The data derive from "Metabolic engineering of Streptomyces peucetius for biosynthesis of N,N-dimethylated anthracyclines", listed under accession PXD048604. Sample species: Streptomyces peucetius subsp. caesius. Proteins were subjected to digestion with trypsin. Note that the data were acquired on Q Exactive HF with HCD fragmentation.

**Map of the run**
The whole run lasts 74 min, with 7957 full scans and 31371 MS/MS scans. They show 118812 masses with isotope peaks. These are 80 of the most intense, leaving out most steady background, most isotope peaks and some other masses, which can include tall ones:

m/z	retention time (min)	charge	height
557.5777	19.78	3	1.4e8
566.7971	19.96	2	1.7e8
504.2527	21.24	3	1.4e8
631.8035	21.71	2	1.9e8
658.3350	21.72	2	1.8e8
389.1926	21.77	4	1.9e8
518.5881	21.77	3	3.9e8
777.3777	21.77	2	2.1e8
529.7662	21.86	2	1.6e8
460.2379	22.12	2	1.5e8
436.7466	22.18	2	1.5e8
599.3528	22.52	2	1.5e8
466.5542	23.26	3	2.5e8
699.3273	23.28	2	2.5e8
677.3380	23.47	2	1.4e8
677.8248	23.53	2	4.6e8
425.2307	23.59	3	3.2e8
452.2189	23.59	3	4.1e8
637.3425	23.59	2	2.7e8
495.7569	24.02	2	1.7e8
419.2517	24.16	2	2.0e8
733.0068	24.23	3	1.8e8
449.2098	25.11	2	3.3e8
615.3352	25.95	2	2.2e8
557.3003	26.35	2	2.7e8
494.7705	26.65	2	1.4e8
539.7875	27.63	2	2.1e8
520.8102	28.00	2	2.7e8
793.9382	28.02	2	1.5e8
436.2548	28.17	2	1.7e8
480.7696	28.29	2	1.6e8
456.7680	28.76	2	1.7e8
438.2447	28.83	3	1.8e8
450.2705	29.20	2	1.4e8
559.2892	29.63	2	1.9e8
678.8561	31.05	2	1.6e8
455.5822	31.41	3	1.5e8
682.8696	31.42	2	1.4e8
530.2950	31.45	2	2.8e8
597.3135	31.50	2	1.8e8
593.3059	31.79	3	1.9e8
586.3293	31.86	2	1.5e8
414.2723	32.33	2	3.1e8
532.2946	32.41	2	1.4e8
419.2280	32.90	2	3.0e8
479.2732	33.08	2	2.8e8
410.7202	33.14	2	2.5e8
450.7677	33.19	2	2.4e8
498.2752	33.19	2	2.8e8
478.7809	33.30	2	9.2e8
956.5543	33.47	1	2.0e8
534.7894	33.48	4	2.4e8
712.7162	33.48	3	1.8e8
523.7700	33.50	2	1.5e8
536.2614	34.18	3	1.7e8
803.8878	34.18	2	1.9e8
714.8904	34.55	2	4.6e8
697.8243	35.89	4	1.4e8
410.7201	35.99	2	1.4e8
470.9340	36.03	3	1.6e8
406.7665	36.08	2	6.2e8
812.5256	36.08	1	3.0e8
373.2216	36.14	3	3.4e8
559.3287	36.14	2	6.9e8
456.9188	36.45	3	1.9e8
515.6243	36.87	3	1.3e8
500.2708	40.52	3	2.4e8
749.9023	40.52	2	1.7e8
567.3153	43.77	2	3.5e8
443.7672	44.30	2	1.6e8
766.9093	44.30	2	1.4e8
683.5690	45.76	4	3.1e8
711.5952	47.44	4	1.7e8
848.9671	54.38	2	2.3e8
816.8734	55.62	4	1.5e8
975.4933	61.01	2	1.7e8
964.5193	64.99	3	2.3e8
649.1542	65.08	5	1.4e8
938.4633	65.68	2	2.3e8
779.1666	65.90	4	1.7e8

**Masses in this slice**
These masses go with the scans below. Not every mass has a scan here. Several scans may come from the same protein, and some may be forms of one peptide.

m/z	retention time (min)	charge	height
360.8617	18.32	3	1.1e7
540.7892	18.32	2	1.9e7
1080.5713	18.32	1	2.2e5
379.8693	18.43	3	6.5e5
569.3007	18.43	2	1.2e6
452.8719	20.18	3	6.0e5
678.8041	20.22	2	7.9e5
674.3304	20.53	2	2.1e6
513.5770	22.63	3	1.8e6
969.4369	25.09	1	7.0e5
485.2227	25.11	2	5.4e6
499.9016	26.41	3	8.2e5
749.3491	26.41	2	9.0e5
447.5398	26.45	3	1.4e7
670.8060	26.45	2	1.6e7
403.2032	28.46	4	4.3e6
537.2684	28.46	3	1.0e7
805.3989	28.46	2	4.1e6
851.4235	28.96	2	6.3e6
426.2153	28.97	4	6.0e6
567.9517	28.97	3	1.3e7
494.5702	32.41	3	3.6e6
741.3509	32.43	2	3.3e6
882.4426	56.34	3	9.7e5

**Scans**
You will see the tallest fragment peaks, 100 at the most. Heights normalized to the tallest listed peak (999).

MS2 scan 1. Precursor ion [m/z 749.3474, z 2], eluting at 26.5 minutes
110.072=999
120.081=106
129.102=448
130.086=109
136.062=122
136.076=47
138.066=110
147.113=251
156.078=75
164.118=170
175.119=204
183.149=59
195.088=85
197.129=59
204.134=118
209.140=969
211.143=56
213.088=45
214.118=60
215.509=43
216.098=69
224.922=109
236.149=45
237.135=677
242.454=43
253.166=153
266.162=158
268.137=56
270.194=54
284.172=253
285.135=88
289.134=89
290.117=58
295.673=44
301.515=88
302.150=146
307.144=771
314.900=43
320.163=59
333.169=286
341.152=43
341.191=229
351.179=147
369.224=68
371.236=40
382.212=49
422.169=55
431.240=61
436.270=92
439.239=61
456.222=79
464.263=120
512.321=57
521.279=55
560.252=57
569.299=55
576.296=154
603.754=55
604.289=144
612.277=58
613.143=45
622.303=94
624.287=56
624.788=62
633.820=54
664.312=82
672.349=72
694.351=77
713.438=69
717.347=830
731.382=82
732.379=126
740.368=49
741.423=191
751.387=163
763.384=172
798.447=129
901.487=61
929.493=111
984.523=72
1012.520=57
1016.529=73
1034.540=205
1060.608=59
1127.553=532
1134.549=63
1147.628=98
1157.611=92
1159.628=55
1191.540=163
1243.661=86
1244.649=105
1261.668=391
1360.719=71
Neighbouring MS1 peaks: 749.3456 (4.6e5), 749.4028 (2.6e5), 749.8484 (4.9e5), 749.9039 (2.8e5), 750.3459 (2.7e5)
What each peak is: 717.347 [parent-CH4SO(2+)], 307.144 [y2], 1127.553 [b11-CH4SO], 129.102 [y1-H2O], 147.113 [y1], 741.423 [b7], 1191.540 [b11], 253.166 [b2-NH3], 798.447 [b8], 929.493 [b9], 130.086 [y1-NH3], 289.134 [y2-H2O], 901.487 [a9], 290.117 [y2-NH3], 512.321 [b4], 1012.520 [b10-CH4SO], 422.169 [y3], 270.194 [b2], 382.212 [b3-NH3], 371.236 [a3]
Suggested sequence: LRELTGAGMM[Oxidation]DC[Carbamidomethyl]K
Confidence in the match: 90%
Close rivals: LRELTGAGM[Oxidation]MDC[Carbamidomethyl]K - 10%
The peaks do not settle the modification site.
From: Elongation factor Ts (tsf, A0ABY6ICE8)

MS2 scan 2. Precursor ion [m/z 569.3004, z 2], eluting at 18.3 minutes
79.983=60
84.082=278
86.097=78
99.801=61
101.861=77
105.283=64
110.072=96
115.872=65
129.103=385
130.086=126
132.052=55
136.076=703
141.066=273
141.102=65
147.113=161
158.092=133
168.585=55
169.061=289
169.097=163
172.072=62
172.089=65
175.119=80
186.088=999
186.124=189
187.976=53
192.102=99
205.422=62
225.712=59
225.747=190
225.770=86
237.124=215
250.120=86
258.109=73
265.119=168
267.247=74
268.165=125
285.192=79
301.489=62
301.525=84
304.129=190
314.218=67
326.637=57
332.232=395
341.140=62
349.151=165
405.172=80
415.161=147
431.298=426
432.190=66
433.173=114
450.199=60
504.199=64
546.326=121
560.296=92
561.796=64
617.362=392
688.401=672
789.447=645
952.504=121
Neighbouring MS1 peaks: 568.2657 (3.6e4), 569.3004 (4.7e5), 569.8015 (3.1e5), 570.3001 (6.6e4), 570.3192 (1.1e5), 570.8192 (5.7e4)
What each peak is: 186.088 [b2], 136.076 [imm(Y)], 688.401 [y6], 789.447 [y7], 431.298 [y3], 332.232 [y2], 617.362 [y5], 129.103 [y1-H2O], 169.061 [b2-NH3], 84.082 [imm(K-NH3)], 237.124 [int. YT-CO], 265.119 [int. YT], 349.151 [b3], 147.113 [y1], 158.092 [a2], 130.086 [y1-NH3], 952.504 [y8], 546.326 [y4], 433.173 [b4-NH3], 560.296 [parent-H2O(2+)], 285.192 [int. VK[Carbamidomethyl]], 258.109 [int. AAD], 314.218 [y2-H2O], 432.190 [b4-H2O], 450.199 [b4]
Suggested sequence: ANYTAADVK[Carbamidomethyl]K
Confidence in the match: 90%
From: Elongation factor Ts (tsf, A0ABY6ICE8)

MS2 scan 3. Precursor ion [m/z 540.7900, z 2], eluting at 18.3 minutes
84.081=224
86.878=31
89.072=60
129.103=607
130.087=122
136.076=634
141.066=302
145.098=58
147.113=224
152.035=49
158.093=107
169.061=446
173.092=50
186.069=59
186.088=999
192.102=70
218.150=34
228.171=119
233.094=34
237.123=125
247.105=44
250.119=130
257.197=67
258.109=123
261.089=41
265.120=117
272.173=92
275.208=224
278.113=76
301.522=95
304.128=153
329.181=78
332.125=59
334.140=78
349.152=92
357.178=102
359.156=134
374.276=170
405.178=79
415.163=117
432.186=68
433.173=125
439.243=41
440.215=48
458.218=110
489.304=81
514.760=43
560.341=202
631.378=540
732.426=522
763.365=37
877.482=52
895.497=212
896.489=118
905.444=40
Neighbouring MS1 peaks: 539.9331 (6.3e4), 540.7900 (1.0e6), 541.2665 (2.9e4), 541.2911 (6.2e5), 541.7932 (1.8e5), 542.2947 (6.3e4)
Compared with scan 2, this peptide measures about 57.02 Da lighter. Shared peaks include that scan's b2, b3 and y1. Moved by the same mass: scan 2's y2 to 275.208, y3 to 374.276, y4 to 489.304, y5 to 560.341, y6 to 631.378.
What each peak is: 186.088 [b2], 136.076 [imm(Y)], 129.103 [y1-H2O], 631.378 [y6], 732.426 [y7], 169.061 [b2-NH3], 84.081 [imm(K-NH3)], 275.208 [y2], 147.113 [y1], 895.497 [y8], 560.341 [y5], 374.276 [y3], 359.156 [int. TAAD], 250.119 [int. NY-CO], 237.123 [int. YT-CO], 433.173 [b4-NH3], 258.109 [int. AAD], 130.087 [y1-NH3], 228.171 [int. VK], 265.120 [int. YT], 158.093 [a2], 357.178 [int. AADV], 349.152 [b3], 489.304 [y4], 278.113 [int. NY], 432.186 [b4-H2O], 257.197 [y2-H2O], 332.125 [b3-NH3], 145.098 [int. TA-CO], 877.482 [y8-H2O], 173.092 [int. TA], 439.243 [y8-H2O(2+)]
Suggested sequence: ANYTAADVKK
Confidence in the match: 99%
From: Elongation factor Ts (tsf, A0ABY6ICE8)

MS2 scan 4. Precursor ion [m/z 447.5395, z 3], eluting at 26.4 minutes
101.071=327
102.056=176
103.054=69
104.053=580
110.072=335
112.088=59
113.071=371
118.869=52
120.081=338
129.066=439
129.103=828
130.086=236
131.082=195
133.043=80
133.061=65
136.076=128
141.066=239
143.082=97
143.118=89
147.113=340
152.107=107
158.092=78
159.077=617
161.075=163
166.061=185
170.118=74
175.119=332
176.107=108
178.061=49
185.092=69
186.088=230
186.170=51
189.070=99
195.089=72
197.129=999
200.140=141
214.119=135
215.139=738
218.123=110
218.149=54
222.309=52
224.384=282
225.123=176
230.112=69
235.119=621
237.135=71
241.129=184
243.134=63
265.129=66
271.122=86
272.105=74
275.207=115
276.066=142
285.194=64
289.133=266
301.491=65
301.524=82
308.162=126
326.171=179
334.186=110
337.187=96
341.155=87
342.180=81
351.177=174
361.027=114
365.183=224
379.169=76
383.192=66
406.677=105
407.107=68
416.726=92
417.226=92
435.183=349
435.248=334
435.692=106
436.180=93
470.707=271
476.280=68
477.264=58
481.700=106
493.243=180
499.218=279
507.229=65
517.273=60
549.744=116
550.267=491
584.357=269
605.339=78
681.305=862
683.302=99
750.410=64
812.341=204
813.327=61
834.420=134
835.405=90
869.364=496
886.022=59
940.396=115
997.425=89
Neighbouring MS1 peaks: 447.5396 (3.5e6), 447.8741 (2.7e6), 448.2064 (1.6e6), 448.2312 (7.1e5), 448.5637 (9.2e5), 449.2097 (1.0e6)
What each peak is: 681.305 [y5], 129.103 [y1-H2O], 215.139 [a2], 104.053 [imm(M)], 869.364 [y7], 550.267 [y4], 435.183 [y7(2+)], 147.113 [y1], 499.218 [y9(2+)], 470.707 [y8(2+)], 130.086 [y1-NH3], 186.088 [int. GAG], 812.341 [y6], 326.171 [b3-H2O], 225.123 [b2-H2O], 102.056 [a1], 549.744 [y10(2+)], 275.207 [y2], 940.396 [y8], 218.123 [y3(2+)], 406.677 [y6(2+)], 417.226 [y3-H2O], 997.425 [y9], 341.155 [y5(2+)], 133.043 [imm(C(cam))], 230.112 [int. TGA], 407.107 [int. MDC[Carbamidomethyl]], 383.192 [b4-H2O], 243.134 [b2]
Suggested sequence: ELTGAGMMDC[Carbamidomethyl]KK
Confidence in the match: 99%
From: Elongation factor Ts (tsf, A0ABY6ICE8)

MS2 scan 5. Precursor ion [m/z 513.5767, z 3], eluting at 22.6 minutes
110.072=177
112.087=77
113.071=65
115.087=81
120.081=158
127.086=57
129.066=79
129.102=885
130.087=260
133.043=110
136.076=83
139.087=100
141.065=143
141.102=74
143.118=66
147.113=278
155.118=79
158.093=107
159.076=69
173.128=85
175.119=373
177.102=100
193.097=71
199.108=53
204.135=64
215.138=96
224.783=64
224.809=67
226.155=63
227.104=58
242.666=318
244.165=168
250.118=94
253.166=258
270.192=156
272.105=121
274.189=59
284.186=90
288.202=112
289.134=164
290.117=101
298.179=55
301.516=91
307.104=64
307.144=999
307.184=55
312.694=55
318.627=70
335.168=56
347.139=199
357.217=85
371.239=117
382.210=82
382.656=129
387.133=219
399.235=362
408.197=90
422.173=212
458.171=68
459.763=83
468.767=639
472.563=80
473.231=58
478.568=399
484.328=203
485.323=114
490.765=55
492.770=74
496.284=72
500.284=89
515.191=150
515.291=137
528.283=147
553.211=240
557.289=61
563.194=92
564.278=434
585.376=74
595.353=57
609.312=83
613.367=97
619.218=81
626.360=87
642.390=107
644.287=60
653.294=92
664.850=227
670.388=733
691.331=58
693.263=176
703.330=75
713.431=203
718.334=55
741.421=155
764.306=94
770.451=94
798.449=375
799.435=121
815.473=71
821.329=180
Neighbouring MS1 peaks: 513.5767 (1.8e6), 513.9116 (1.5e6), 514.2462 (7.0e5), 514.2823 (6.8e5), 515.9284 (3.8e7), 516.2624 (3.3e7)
What each peak is: nothing assigned
Suggested sequence: no confident match

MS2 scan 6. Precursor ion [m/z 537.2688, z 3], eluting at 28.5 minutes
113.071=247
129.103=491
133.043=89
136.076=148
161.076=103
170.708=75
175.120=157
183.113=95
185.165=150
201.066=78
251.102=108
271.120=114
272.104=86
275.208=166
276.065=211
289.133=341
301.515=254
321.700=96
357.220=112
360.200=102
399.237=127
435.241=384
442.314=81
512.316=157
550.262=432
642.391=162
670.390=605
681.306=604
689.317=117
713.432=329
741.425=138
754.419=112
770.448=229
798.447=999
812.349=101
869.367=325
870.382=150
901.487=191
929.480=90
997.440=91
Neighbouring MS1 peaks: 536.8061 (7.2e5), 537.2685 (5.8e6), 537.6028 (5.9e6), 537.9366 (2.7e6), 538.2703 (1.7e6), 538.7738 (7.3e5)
Against scan 4, the neutral mass is about 269.19 Da heavier. The peaks in common include that scan's y2, y4, y5, y6, y7 and y9. Moved by the same mass: that scan's b2 to 512.316 (b4 here).
What each peak is: 798.447 [b8], 670.390 [b6], 681.306 [y5], 129.103 [y1-H2O], 550.262 [y4], 435.241 [y3], 289.133 [int. C[Carbamidomethyl]K], 713.432 [a7], 869.367 [y7], 770.448 [a8], 276.065 [int. DC[Carbamidomethyl]], 901.487 [a9], 275.208 [y2], 642.391 [a6], 512.316 [b4], 741.425 [b7], 399.237 [b3], 812.349 [y6], 997.440 [y9], 929.480 [b9], 133.043 [imm(C(cam))]
Suggested sequence: LRELTGAGMMDC[Carbamidomethyl]KK
Confidence in the match: 99%
From: Elongation factor Ts (tsf, A0ABY6ICE8)

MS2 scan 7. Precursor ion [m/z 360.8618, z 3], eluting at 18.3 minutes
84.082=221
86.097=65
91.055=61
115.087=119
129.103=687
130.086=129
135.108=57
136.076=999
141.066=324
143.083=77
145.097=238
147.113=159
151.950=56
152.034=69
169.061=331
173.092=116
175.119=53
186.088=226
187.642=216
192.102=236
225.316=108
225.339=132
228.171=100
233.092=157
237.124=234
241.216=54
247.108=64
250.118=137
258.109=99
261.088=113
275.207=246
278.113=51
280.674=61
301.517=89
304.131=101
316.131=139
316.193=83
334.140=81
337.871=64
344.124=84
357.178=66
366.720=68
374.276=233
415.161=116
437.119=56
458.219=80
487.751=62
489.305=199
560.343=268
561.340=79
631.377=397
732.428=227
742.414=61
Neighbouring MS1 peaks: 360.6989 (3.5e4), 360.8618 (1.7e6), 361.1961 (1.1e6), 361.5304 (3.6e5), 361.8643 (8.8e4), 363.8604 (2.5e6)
Same neutral mass as scan 3, in a different charge state and at about the same time. Shared peaks include scan 3's b2, y1, y2, y3, y4, y5, y6 and y7.
What each peak is: 136.076 [imm(Y)], 129.103 [y1-H2O], 631.377 [y6], 169.061 [b2-NH3], 560.343 [y5], 275.207 [y2], 145.097 [int. TA-CO], 374.276 [y3], 732.428 [y7], 186.088 [b2], 84.082 [imm(K-NH3)], 187.642 [y3(2+)], 489.305 [y4], 147.113 [y1], 250.118 [int. NY-CO], 130.086 [y1-NH3], 115.087 [int. AA-CO], 173.092 [int. TA], 228.171 [int. VK], 258.109 [int. AAD], 316.193 [y6(2+)], 143.083 [int. AA], 366.720 [y7(2+)], 357.178 [int. AADV], 280.674 [y5(2+)], 278.113 [int. NY]
Suggested sequence: ANYTAADVKK
Confidence in the match: 99%
From: Elongation factor Ts (tsf, A0ABY6ICE8)

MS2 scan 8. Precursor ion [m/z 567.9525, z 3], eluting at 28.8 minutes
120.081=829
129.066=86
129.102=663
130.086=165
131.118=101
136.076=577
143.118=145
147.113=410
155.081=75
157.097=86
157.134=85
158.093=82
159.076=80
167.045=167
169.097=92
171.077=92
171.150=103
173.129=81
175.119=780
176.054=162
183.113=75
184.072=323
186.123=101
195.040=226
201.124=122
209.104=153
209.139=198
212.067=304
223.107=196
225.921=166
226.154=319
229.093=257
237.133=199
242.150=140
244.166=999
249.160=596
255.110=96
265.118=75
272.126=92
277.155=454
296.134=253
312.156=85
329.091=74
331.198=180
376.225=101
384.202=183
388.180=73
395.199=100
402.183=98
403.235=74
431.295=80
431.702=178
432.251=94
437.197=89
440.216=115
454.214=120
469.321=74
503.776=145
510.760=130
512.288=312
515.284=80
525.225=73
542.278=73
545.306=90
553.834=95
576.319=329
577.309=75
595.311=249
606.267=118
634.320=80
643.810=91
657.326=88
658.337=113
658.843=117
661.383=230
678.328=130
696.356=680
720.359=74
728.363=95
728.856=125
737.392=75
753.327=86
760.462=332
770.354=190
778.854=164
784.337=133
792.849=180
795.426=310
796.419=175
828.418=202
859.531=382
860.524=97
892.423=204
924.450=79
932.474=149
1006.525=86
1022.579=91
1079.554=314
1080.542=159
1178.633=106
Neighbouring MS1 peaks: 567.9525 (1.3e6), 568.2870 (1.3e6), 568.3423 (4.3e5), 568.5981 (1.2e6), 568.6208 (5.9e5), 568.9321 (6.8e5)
What each peak is: 244.166 [y2], 120.081 [imm(F)], 696.356 [y6], 129.102 [y1-H2O], 136.076 [imm(Y)], 147.113 [y1], 226.154 [y2-H2O], 1079.554 [y9], 795.426 [y7], 212.067 [b2-NH3], 229.093 [b2], 296.134 [int. SAH], 595.311 [y5], 770.354 [b7], 384.202 [int. HVF], 331.198 [y3], 130.086 [y1-NH3], 932.474 [y8], 728.856 [y13-NH3(2+)], 454.214 [b8(2+)], 606.267 [b6-NH3], 658.843 [y11(2+) M+1], 658.337 [y11(2+)], 1178.633 [y10], 728.363 [y13-H2O(2+)], 432.251 [y4], 157.097 [y3-H2O(2+)], 753.327 [b7-NH3], 577.309 [y5-H2O], 737.392 [y13(2+)]
Suggested sequence: NNSAHVFHVTYTSPK
Confidence in the match: 99%

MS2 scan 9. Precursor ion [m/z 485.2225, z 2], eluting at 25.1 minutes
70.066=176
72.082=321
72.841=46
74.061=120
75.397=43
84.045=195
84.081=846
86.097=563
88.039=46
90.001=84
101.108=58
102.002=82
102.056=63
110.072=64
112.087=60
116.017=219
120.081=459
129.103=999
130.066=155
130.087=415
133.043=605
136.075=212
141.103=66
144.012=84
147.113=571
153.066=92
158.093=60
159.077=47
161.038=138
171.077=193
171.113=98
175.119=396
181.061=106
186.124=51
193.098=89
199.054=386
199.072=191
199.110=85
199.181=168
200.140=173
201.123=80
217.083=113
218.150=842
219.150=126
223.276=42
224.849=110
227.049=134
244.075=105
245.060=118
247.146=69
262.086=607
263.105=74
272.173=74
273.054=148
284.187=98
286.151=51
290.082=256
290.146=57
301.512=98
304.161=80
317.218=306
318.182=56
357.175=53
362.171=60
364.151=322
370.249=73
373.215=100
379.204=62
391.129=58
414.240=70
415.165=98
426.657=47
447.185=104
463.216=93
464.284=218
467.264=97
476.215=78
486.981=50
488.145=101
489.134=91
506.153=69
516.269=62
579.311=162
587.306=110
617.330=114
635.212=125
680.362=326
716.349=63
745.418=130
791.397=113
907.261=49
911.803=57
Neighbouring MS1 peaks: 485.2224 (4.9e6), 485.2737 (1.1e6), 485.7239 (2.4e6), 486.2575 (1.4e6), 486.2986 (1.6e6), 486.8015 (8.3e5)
What each peak is: 129.103 [y1-H2O], 84.081 [imm(K-NH3)], 218.150 [y2], 262.086 [a2], 133.043 [a1], 147.113 [y1], 120.081 [imm(F)], 130.087 [y1-NH3], 680.362 [y6], 364.151 [int. TDF], 72.082 [imm(V)], 317.218 [y3], 290.082 [b2], 464.284 [y4], 84.045 [imm(E-H2O)], 200.140 [y2-H2O], 579.311 [y5], 635.212 [b5-H2O], 74.061 [imm(T)], 791.397 [y7-H2O], 488.145 [b4-H2O], 463.216 [int. TDFV], 201.123 [y2-NH3], 476.215 [parent-H2O(2+)], 506.153 [b4], 102.056 [imm(E)], 362.171 [int. DFV], 101.108 [imm(K)], 391.129 [b3], 318.182 [int. FVA], 88.039 [imm(D)]
Suggested sequence: C[Carbamidomethyl]ETDFVAK
Confidence in the match: 99%
From: Elongation factor Ts (tsf, A0ABY6ICE8)

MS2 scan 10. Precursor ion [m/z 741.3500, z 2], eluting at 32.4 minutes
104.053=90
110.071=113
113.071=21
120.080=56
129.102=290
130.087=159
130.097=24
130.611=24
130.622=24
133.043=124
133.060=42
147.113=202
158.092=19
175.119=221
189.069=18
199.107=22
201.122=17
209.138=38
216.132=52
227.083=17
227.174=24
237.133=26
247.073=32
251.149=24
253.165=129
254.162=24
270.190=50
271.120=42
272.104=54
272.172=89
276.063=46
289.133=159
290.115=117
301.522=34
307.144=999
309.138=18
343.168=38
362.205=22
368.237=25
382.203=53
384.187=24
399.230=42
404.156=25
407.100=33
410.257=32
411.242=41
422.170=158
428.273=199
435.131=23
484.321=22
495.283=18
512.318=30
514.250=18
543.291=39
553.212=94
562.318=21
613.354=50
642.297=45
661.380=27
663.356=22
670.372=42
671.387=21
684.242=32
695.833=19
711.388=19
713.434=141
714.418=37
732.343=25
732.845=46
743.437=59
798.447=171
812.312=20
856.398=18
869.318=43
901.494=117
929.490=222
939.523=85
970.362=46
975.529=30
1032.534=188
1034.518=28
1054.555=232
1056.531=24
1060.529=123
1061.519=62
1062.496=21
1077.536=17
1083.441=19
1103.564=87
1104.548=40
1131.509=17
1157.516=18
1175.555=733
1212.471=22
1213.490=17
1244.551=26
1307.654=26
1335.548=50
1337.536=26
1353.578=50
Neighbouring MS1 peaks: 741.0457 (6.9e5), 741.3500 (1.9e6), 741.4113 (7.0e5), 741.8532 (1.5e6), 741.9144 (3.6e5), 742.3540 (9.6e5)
Compared with scan 1, the neutral mass is about 15.99 Da lighter. Recurring here: scan 1's b2, b4, b8, b9, y1, y2 and y3. Moved by the same mass: that scan's b11 to 1175.555.
What each peak is: 307.144 [y2], 1175.555 [b11], 129.102 [y1-H2O], 929.490 [b9], 147.113 [y1], 1032.534 [a10], 798.447 [b8], 289.133 [y2-H2O], 130.087 [y1-NH3], 422.170 [y3], 253.165 [b2-NH3], 133.043 [imm(C(cam))], 1060.529 [b10], 290.115 [y2-NH3], 901.494 [a9], 553.212 [y4], 104.053 [imm(M)], 382.203 [b3-NH3], 270.190 [b2], 276.063 [int. DC[Carbamidomethyl]], 732.845 [parent-NH3(2+)], 869.318 [y8], 399.230 [b3], 684.242 [y5], 247.073 [int. MD], 512.318 [b4], 404.156 [y3-H2O], 732.343 [parent-H2O(2+)], 362.205 [b7-H2O(2+)], 484.321 [a4], 812.312 [y7], 189.069 [int. GM]
Suggested sequence: LRELTGAGMMDC[Carbamidomethyl]K
Confidence in the match: 99%
From: Elongation factor Ts (tsf, A0ABY6ICE8)

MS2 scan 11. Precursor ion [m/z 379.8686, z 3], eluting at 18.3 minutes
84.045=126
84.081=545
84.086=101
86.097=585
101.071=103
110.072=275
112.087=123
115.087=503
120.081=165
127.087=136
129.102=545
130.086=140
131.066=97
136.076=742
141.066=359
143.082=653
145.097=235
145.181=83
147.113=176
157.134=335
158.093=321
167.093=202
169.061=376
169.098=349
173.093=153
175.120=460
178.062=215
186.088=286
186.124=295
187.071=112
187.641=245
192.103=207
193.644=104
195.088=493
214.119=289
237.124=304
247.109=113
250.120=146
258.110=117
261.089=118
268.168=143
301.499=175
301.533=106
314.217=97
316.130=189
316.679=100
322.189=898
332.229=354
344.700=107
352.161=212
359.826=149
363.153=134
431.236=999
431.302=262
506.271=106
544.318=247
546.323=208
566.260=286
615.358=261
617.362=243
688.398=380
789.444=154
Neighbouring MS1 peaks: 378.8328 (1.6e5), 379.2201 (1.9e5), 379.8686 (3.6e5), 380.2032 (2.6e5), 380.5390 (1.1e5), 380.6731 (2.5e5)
The same neutral mass as scan 2, at another charge and at about the same time. Recurring here: scan 2's b2, y1, y2, y3, y4, y5, y6 and y7.
What each peak is: 136.076 [imm(Y)], 84.081 [imm(K-NH3)], 129.102 [y1-H2O], 688.398 [y6], 169.061 [b2-NH3], 332.229 [y2], 158.093 [a2], 186.088 [b2], 431.302 [y3], 617.362 [y5], 546.323 [y4], 147.113 [y1], 789.444 [y7], 130.086 [y1-NH3], 258.110 [int. AAD], 344.700 [y6(2+)], 314.217 [y2-H2O]
Suggested sequence: ANYTAADVK[Carbamidomethyl]K
Confidence in the match: 75%
From: Elongation factor Ts (tsf, A0ABY6ICE8), if the peptide is right

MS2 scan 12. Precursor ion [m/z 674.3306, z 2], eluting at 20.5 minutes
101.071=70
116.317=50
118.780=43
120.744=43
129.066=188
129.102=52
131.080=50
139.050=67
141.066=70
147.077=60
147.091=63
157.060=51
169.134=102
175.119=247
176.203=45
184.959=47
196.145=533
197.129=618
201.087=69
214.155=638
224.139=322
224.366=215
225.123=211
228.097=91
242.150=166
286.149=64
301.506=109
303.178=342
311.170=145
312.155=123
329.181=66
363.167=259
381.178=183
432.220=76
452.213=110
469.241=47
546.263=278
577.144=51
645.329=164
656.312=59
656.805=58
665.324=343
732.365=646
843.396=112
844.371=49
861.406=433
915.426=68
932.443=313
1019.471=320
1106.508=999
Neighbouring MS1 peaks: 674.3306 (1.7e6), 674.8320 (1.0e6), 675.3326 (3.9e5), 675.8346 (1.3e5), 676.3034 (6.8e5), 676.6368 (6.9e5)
What each peak is: 1106.508 [y10], 732.365 [y6], 214.155 [a2], 861.406 [y7], 665.324 [parent-H2O(2+)], 303.178 [y2], 224.139 [b2-H2O], 1019.471 [y9], 932.443 [y8], 546.263 [y4], 175.119 [y1], 225.123 [b2-NH3], 242.150 [b2], 645.329 [y5], 311.170 [b3-H2O], 312.155 [b3-NH3], 843.396 [y7-H2O], 432.220 [y3], 101.071 [a1], 201.087 [int. AE], 329.181 [b3], 286.149 [y2-NH3], 844.371 [y7-NH3], 469.241 [b5-H2O]
Suggested sequence: QLSSAESVNEQR
Confidence in the match: 99%

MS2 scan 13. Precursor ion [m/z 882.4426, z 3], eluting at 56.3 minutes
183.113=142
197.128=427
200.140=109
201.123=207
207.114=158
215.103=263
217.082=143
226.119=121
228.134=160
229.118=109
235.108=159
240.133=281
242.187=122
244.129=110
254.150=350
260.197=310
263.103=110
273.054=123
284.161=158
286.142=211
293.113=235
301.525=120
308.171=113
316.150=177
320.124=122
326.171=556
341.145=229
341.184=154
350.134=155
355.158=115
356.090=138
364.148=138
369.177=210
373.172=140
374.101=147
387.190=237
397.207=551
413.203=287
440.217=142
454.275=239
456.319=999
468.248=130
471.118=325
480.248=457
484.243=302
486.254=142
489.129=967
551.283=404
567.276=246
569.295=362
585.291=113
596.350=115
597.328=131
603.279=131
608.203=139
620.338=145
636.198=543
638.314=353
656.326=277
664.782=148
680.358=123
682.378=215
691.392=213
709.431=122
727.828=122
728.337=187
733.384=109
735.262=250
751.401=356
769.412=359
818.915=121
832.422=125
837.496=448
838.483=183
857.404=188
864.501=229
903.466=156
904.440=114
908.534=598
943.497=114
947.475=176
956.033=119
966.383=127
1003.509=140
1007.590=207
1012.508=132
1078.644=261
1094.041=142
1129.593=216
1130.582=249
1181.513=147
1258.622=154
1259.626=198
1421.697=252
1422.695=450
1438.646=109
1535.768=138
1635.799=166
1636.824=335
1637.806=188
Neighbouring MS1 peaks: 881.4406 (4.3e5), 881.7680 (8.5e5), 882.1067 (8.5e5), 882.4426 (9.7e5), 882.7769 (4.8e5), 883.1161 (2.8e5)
What each peak is: 489.129 [b4], 636.198 [b5], 471.118 [b4-H2O], 735.262 [b6], 454.275 [y4], 201.123 [y2-NH3], 838.483 [y8], 374.101 [b3], 608.203 [a5], 356.090 [b3-H2O], 273.054 [b2], 956.033 [y19(2+)], 200.140 [y2-H2O]
Suggested sequence: C[Pyro-carbamidomethyl]ETDFVAKGDKFQAVAGALAEHVAK
Confidence in the match: 40%
From: Elongation factor Ts (tsf, A0ABY6ICE8), if the peptide is right

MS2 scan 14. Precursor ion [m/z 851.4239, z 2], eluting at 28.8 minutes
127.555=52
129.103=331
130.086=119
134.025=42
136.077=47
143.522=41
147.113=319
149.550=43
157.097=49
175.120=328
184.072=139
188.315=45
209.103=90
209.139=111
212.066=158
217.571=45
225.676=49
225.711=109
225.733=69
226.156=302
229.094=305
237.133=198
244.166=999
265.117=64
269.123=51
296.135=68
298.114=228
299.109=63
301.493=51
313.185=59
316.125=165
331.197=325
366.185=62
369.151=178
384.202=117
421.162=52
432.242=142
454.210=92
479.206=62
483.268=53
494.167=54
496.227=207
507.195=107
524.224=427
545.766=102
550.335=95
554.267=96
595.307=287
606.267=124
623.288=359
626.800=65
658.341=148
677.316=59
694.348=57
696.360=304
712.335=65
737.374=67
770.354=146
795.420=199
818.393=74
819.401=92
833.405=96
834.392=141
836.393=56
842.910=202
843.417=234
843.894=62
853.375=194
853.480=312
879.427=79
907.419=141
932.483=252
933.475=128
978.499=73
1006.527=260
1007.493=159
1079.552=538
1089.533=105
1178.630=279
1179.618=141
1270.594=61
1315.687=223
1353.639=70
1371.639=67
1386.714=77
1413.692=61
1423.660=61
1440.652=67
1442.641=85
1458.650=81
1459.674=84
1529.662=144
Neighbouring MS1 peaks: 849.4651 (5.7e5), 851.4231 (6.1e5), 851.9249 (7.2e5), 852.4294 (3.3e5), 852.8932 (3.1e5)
Same neutral mass as scan 8, in a different charge state and at about the same time. Recurring here: scan 8's y4, y5, y6, y7, y8, y9, y10 and y11(2+).
What each peak is: 244.166 [y2], 1079.552 [y9], 524.224 [b5], 623.288 [b6], 129.103 [y1-H2O], 331.197 [y3], 147.113 [y1], 229.094 [b2], 696.360 [y6], 226.156 [y2-H2O], 595.307 [y5], 1178.630 [y10], 932.483 [y8], 843.417 [parent-NH3(2+) M+1], 298.114 [b3-H2O], 1315.687 [y11], 496.227 [a5], 842.910 [parent-NH3(2+)], 795.420 [y7], 237.133 [int. HV], 369.151 [b4-H2O], 316.125 [b3], 212.066 [b2-NH3], 658.341 [y11(2+)], 770.354 [b7], 432.242 [y4], 907.419 [b8], 606.267 [b6-NH3], 130.086 [y1-NH3], 384.202 [int. HVF], 209.139 [int. HV-CO], 507.195 [b5-NH3], 1089.533 [b10-H2O], 545.766 [b10-NH3(2+)], 554.267 [b10(2+)], 454.210 [b8(2+)], 209.103 [int. AH], 1458.650 [b13], 1386.714 [y12], 1353.639 [b12-H2O], 296.135 [int. SAH], 1371.639 [b12], 1440.652 [b13-H2O], 737.374 [y13(2+)], 626.800 [b11-H2O(2+)], 265.117 [int. TY], 1270.594 [b11], 313.185 [y3-H2O], 677.316 [b12-H2O(2+)], 483.268 [int. VFHV], 136.077 [imm(Y)]
Suggested sequence: NNSAHVFHVTYTSPK
Confidence in the match: 99%

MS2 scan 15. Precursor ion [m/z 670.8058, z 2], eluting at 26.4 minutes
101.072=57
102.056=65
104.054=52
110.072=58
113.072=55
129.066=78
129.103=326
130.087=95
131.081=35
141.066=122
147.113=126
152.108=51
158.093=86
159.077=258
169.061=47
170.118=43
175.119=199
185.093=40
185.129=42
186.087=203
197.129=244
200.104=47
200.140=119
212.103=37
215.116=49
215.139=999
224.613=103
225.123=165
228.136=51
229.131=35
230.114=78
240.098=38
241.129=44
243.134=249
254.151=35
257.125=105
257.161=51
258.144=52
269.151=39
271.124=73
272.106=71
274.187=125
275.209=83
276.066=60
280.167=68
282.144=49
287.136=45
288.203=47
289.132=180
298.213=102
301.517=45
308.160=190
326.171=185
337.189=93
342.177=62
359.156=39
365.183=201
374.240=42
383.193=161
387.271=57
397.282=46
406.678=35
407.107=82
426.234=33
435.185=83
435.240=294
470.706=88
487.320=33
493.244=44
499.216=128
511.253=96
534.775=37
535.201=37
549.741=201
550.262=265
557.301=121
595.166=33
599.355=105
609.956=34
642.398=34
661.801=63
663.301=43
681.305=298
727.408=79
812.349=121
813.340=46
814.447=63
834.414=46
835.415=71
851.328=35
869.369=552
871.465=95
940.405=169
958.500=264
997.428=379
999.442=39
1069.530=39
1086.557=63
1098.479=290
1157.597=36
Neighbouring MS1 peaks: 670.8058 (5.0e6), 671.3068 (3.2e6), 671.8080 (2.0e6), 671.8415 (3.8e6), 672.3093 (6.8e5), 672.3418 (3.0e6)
Same neutral mass as scan 4, in a different charge state and at about the same time. The peaks in common include scan 4's y6(2+), y7, y7(2+), y8, y8(2+), y9, y9(2+) and y10(2+).
What each peak is: 215.139 [a2], 869.369 [y7], 997.428 [y9], 129.103 [y1-H2O], 681.305 [y5], 435.240 [y3], 1098.479 [y10], 550.262 [y4], 159.077 [int. TG], 243.134 [b2], 186.087 [int. GAG], 549.741 [y10(2+)], 326.171 [b3-H2O], 289.132 [int. C[Carbamidomethyl]K], 940.405 [y8], 225.123 [b2-H2O], 383.193 [b4-H2O], 499.216 [y9(2+)], 147.113 [y1], 141.066 [int. TG-H2O], 812.349 [y6], 511.253 [b6-H2O], 130.087 [y1-NH3], 470.706 [y8(2+)], 275.209 [y2], 435.185 [y7(2+)], 407.107 [int. MDC[Carbamidomethyl]], 129.066 [int. GA], 230.114 [int. TGA], 102.056 [a1], 661.801 [parent-H2O(2+)], 276.066 [int. DC[Carbamidomethyl]], 101.072 [int. GA-CO], 104.054 [imm(M)], 287.136 [int. TGAG], 663.301 [y5-H2O], 535.201 [int. MDC[Carbamidomethyl]K], 212.103 [int. TGA-H2O], 131.081 [int. TG-CO], 406.678 [y6(2+)]
Suggested sequence: ELTGAGMMDC[Carbamidomethyl]KK
Confidence in the match: 99%
From: Elongation factor Ts (tsf, A0ABY6ICE8)

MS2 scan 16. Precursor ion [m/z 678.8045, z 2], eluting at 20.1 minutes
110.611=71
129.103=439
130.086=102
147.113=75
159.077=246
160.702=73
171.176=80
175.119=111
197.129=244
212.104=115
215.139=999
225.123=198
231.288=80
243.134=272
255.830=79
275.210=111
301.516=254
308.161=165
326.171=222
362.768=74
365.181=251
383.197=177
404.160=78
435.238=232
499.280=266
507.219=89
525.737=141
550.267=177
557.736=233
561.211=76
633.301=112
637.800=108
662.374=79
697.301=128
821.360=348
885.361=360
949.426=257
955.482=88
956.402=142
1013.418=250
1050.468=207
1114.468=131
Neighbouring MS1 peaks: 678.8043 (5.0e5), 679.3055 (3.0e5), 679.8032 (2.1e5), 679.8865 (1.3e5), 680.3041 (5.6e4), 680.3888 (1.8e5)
Compared with scan 15, this peptide measures about 16.00 Da heavier. The peaks in common include scan 15's b2, y1, y2, y3 and y4. Moved by the same mass, divided by the ion's charge: scan 15's y5 to 697.301, y7 to 885.361, y8 to 956.402, y9 to 1013.418, y9(2+) to 507.219.
What each peak is: 215.139 [a2], 129.103 [y1-H2O], 885.361 [y7], 821.360 [y7-CH4SO], 243.134 [b2], 949.426 [y9-CH4SO], 1013.418 [y9], 159.077 [int. TG], 557.736 [y10(2+)], 435.238 [y3], 326.171 [b3-H2O], 1050.468 [y10-CH4SO], 225.123 [b2-H2O], 383.197 [b4-H2O], 550.267 [y4], 956.402 [y8], 525.737 [y10-CH4SO(2+)], 1114.468 [y10], 697.301 [y5], 633.301 [y5-CH4SO], 275.210 [y2], 130.086 [y1-NH3], 507.219 [y9(2+)], 404.160 [int. DC[Carbamidomethyl]K], 147.113 [y1]
Suggested sequence: ELTGAGMM[Oxidation]DC[Carbamidomethyl]KK
Confidence in the match: 95%
Close rivals: ELTGAGM[Oxidation]MDC[Carbamidomethyl]KK - 5%
The peaks do not settle the modification site.
From: Elongation factor Ts (tsf, A0ABY6ICE8)

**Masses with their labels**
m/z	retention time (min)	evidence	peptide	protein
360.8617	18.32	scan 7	ANYTAADVKK	tsf
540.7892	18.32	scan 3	ANYTAADVKK	tsf
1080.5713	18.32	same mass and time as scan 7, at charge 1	ANYTAADVKK	tsf
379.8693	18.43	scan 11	ANYTAADVK[Carbamidomethyl]K (uncertain)	tsf, if the peptide is right
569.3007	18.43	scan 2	ANYTAADVK[Carbamidomethyl]K	tsf
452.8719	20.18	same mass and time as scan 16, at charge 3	ELTGAGMM[Oxidation]DC[Carbamidomethyl]KK (site uncertain)	tsf
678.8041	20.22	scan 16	ELTGAGMM[Oxidation]DC[Carbamidomethyl]KK (site uncertain)	tsf
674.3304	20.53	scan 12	QLSSAESVNEQR	-
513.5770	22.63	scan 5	unknown	-
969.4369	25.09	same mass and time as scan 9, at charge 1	C[Carbamidomethyl]ETDFVAK	tsf
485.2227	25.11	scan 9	C[Carbamidomethyl]ETDFVAK	tsf
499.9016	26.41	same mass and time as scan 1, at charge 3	LRELTGAGMM[Oxidation]DC[Carbamidomethyl]K (site uncertain)	tsf
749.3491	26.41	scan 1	LRELTGAGMM[Oxidation]DC[Carbamidomethyl]K (site uncertain)	tsf
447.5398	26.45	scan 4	ELTGAGMMDC[Carbamidomethyl]KK	tsf
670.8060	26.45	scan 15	ELTGAGMMDC[Carbamidomethyl]KK	tsf
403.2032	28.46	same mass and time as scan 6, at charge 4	LRELTGAGMMDC[Carbamidomethyl]KK	tsf
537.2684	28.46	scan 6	LRELTGAGMMDC[Carbamidomethyl]KK	tsf
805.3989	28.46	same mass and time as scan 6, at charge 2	LRELTGAGMMDC[Carbamidomethyl]KK	tsf
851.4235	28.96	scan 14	NNSAHVFHVTYTSPK	-
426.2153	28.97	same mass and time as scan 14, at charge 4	NNSAHVFHVTYTSPK	-
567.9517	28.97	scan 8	NNSAHVFHVTYTSPK	-
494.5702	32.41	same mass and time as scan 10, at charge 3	LRELTGAGMMDC[Carbamidomethyl]K	tsf
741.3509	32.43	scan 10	LRELTGAGMMDC[Carbamidomethyl]K	tsf
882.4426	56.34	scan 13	C[Pyro-carbamidomethyl]ETDFVAKGDKFQAVAGALAEHVAK (only a guess)	tsf, if the peptide is right

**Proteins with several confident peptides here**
- Scans 1, 2, 3, 4, 6, 7, 9, 10, 15 and 16: 5 peptides of Elongation factor Ts (tsf, A0ABY6ICE8). These scans cover residues 2-25 and 80-87 of its 278 residues. Scans 11 and 13 may belong here too.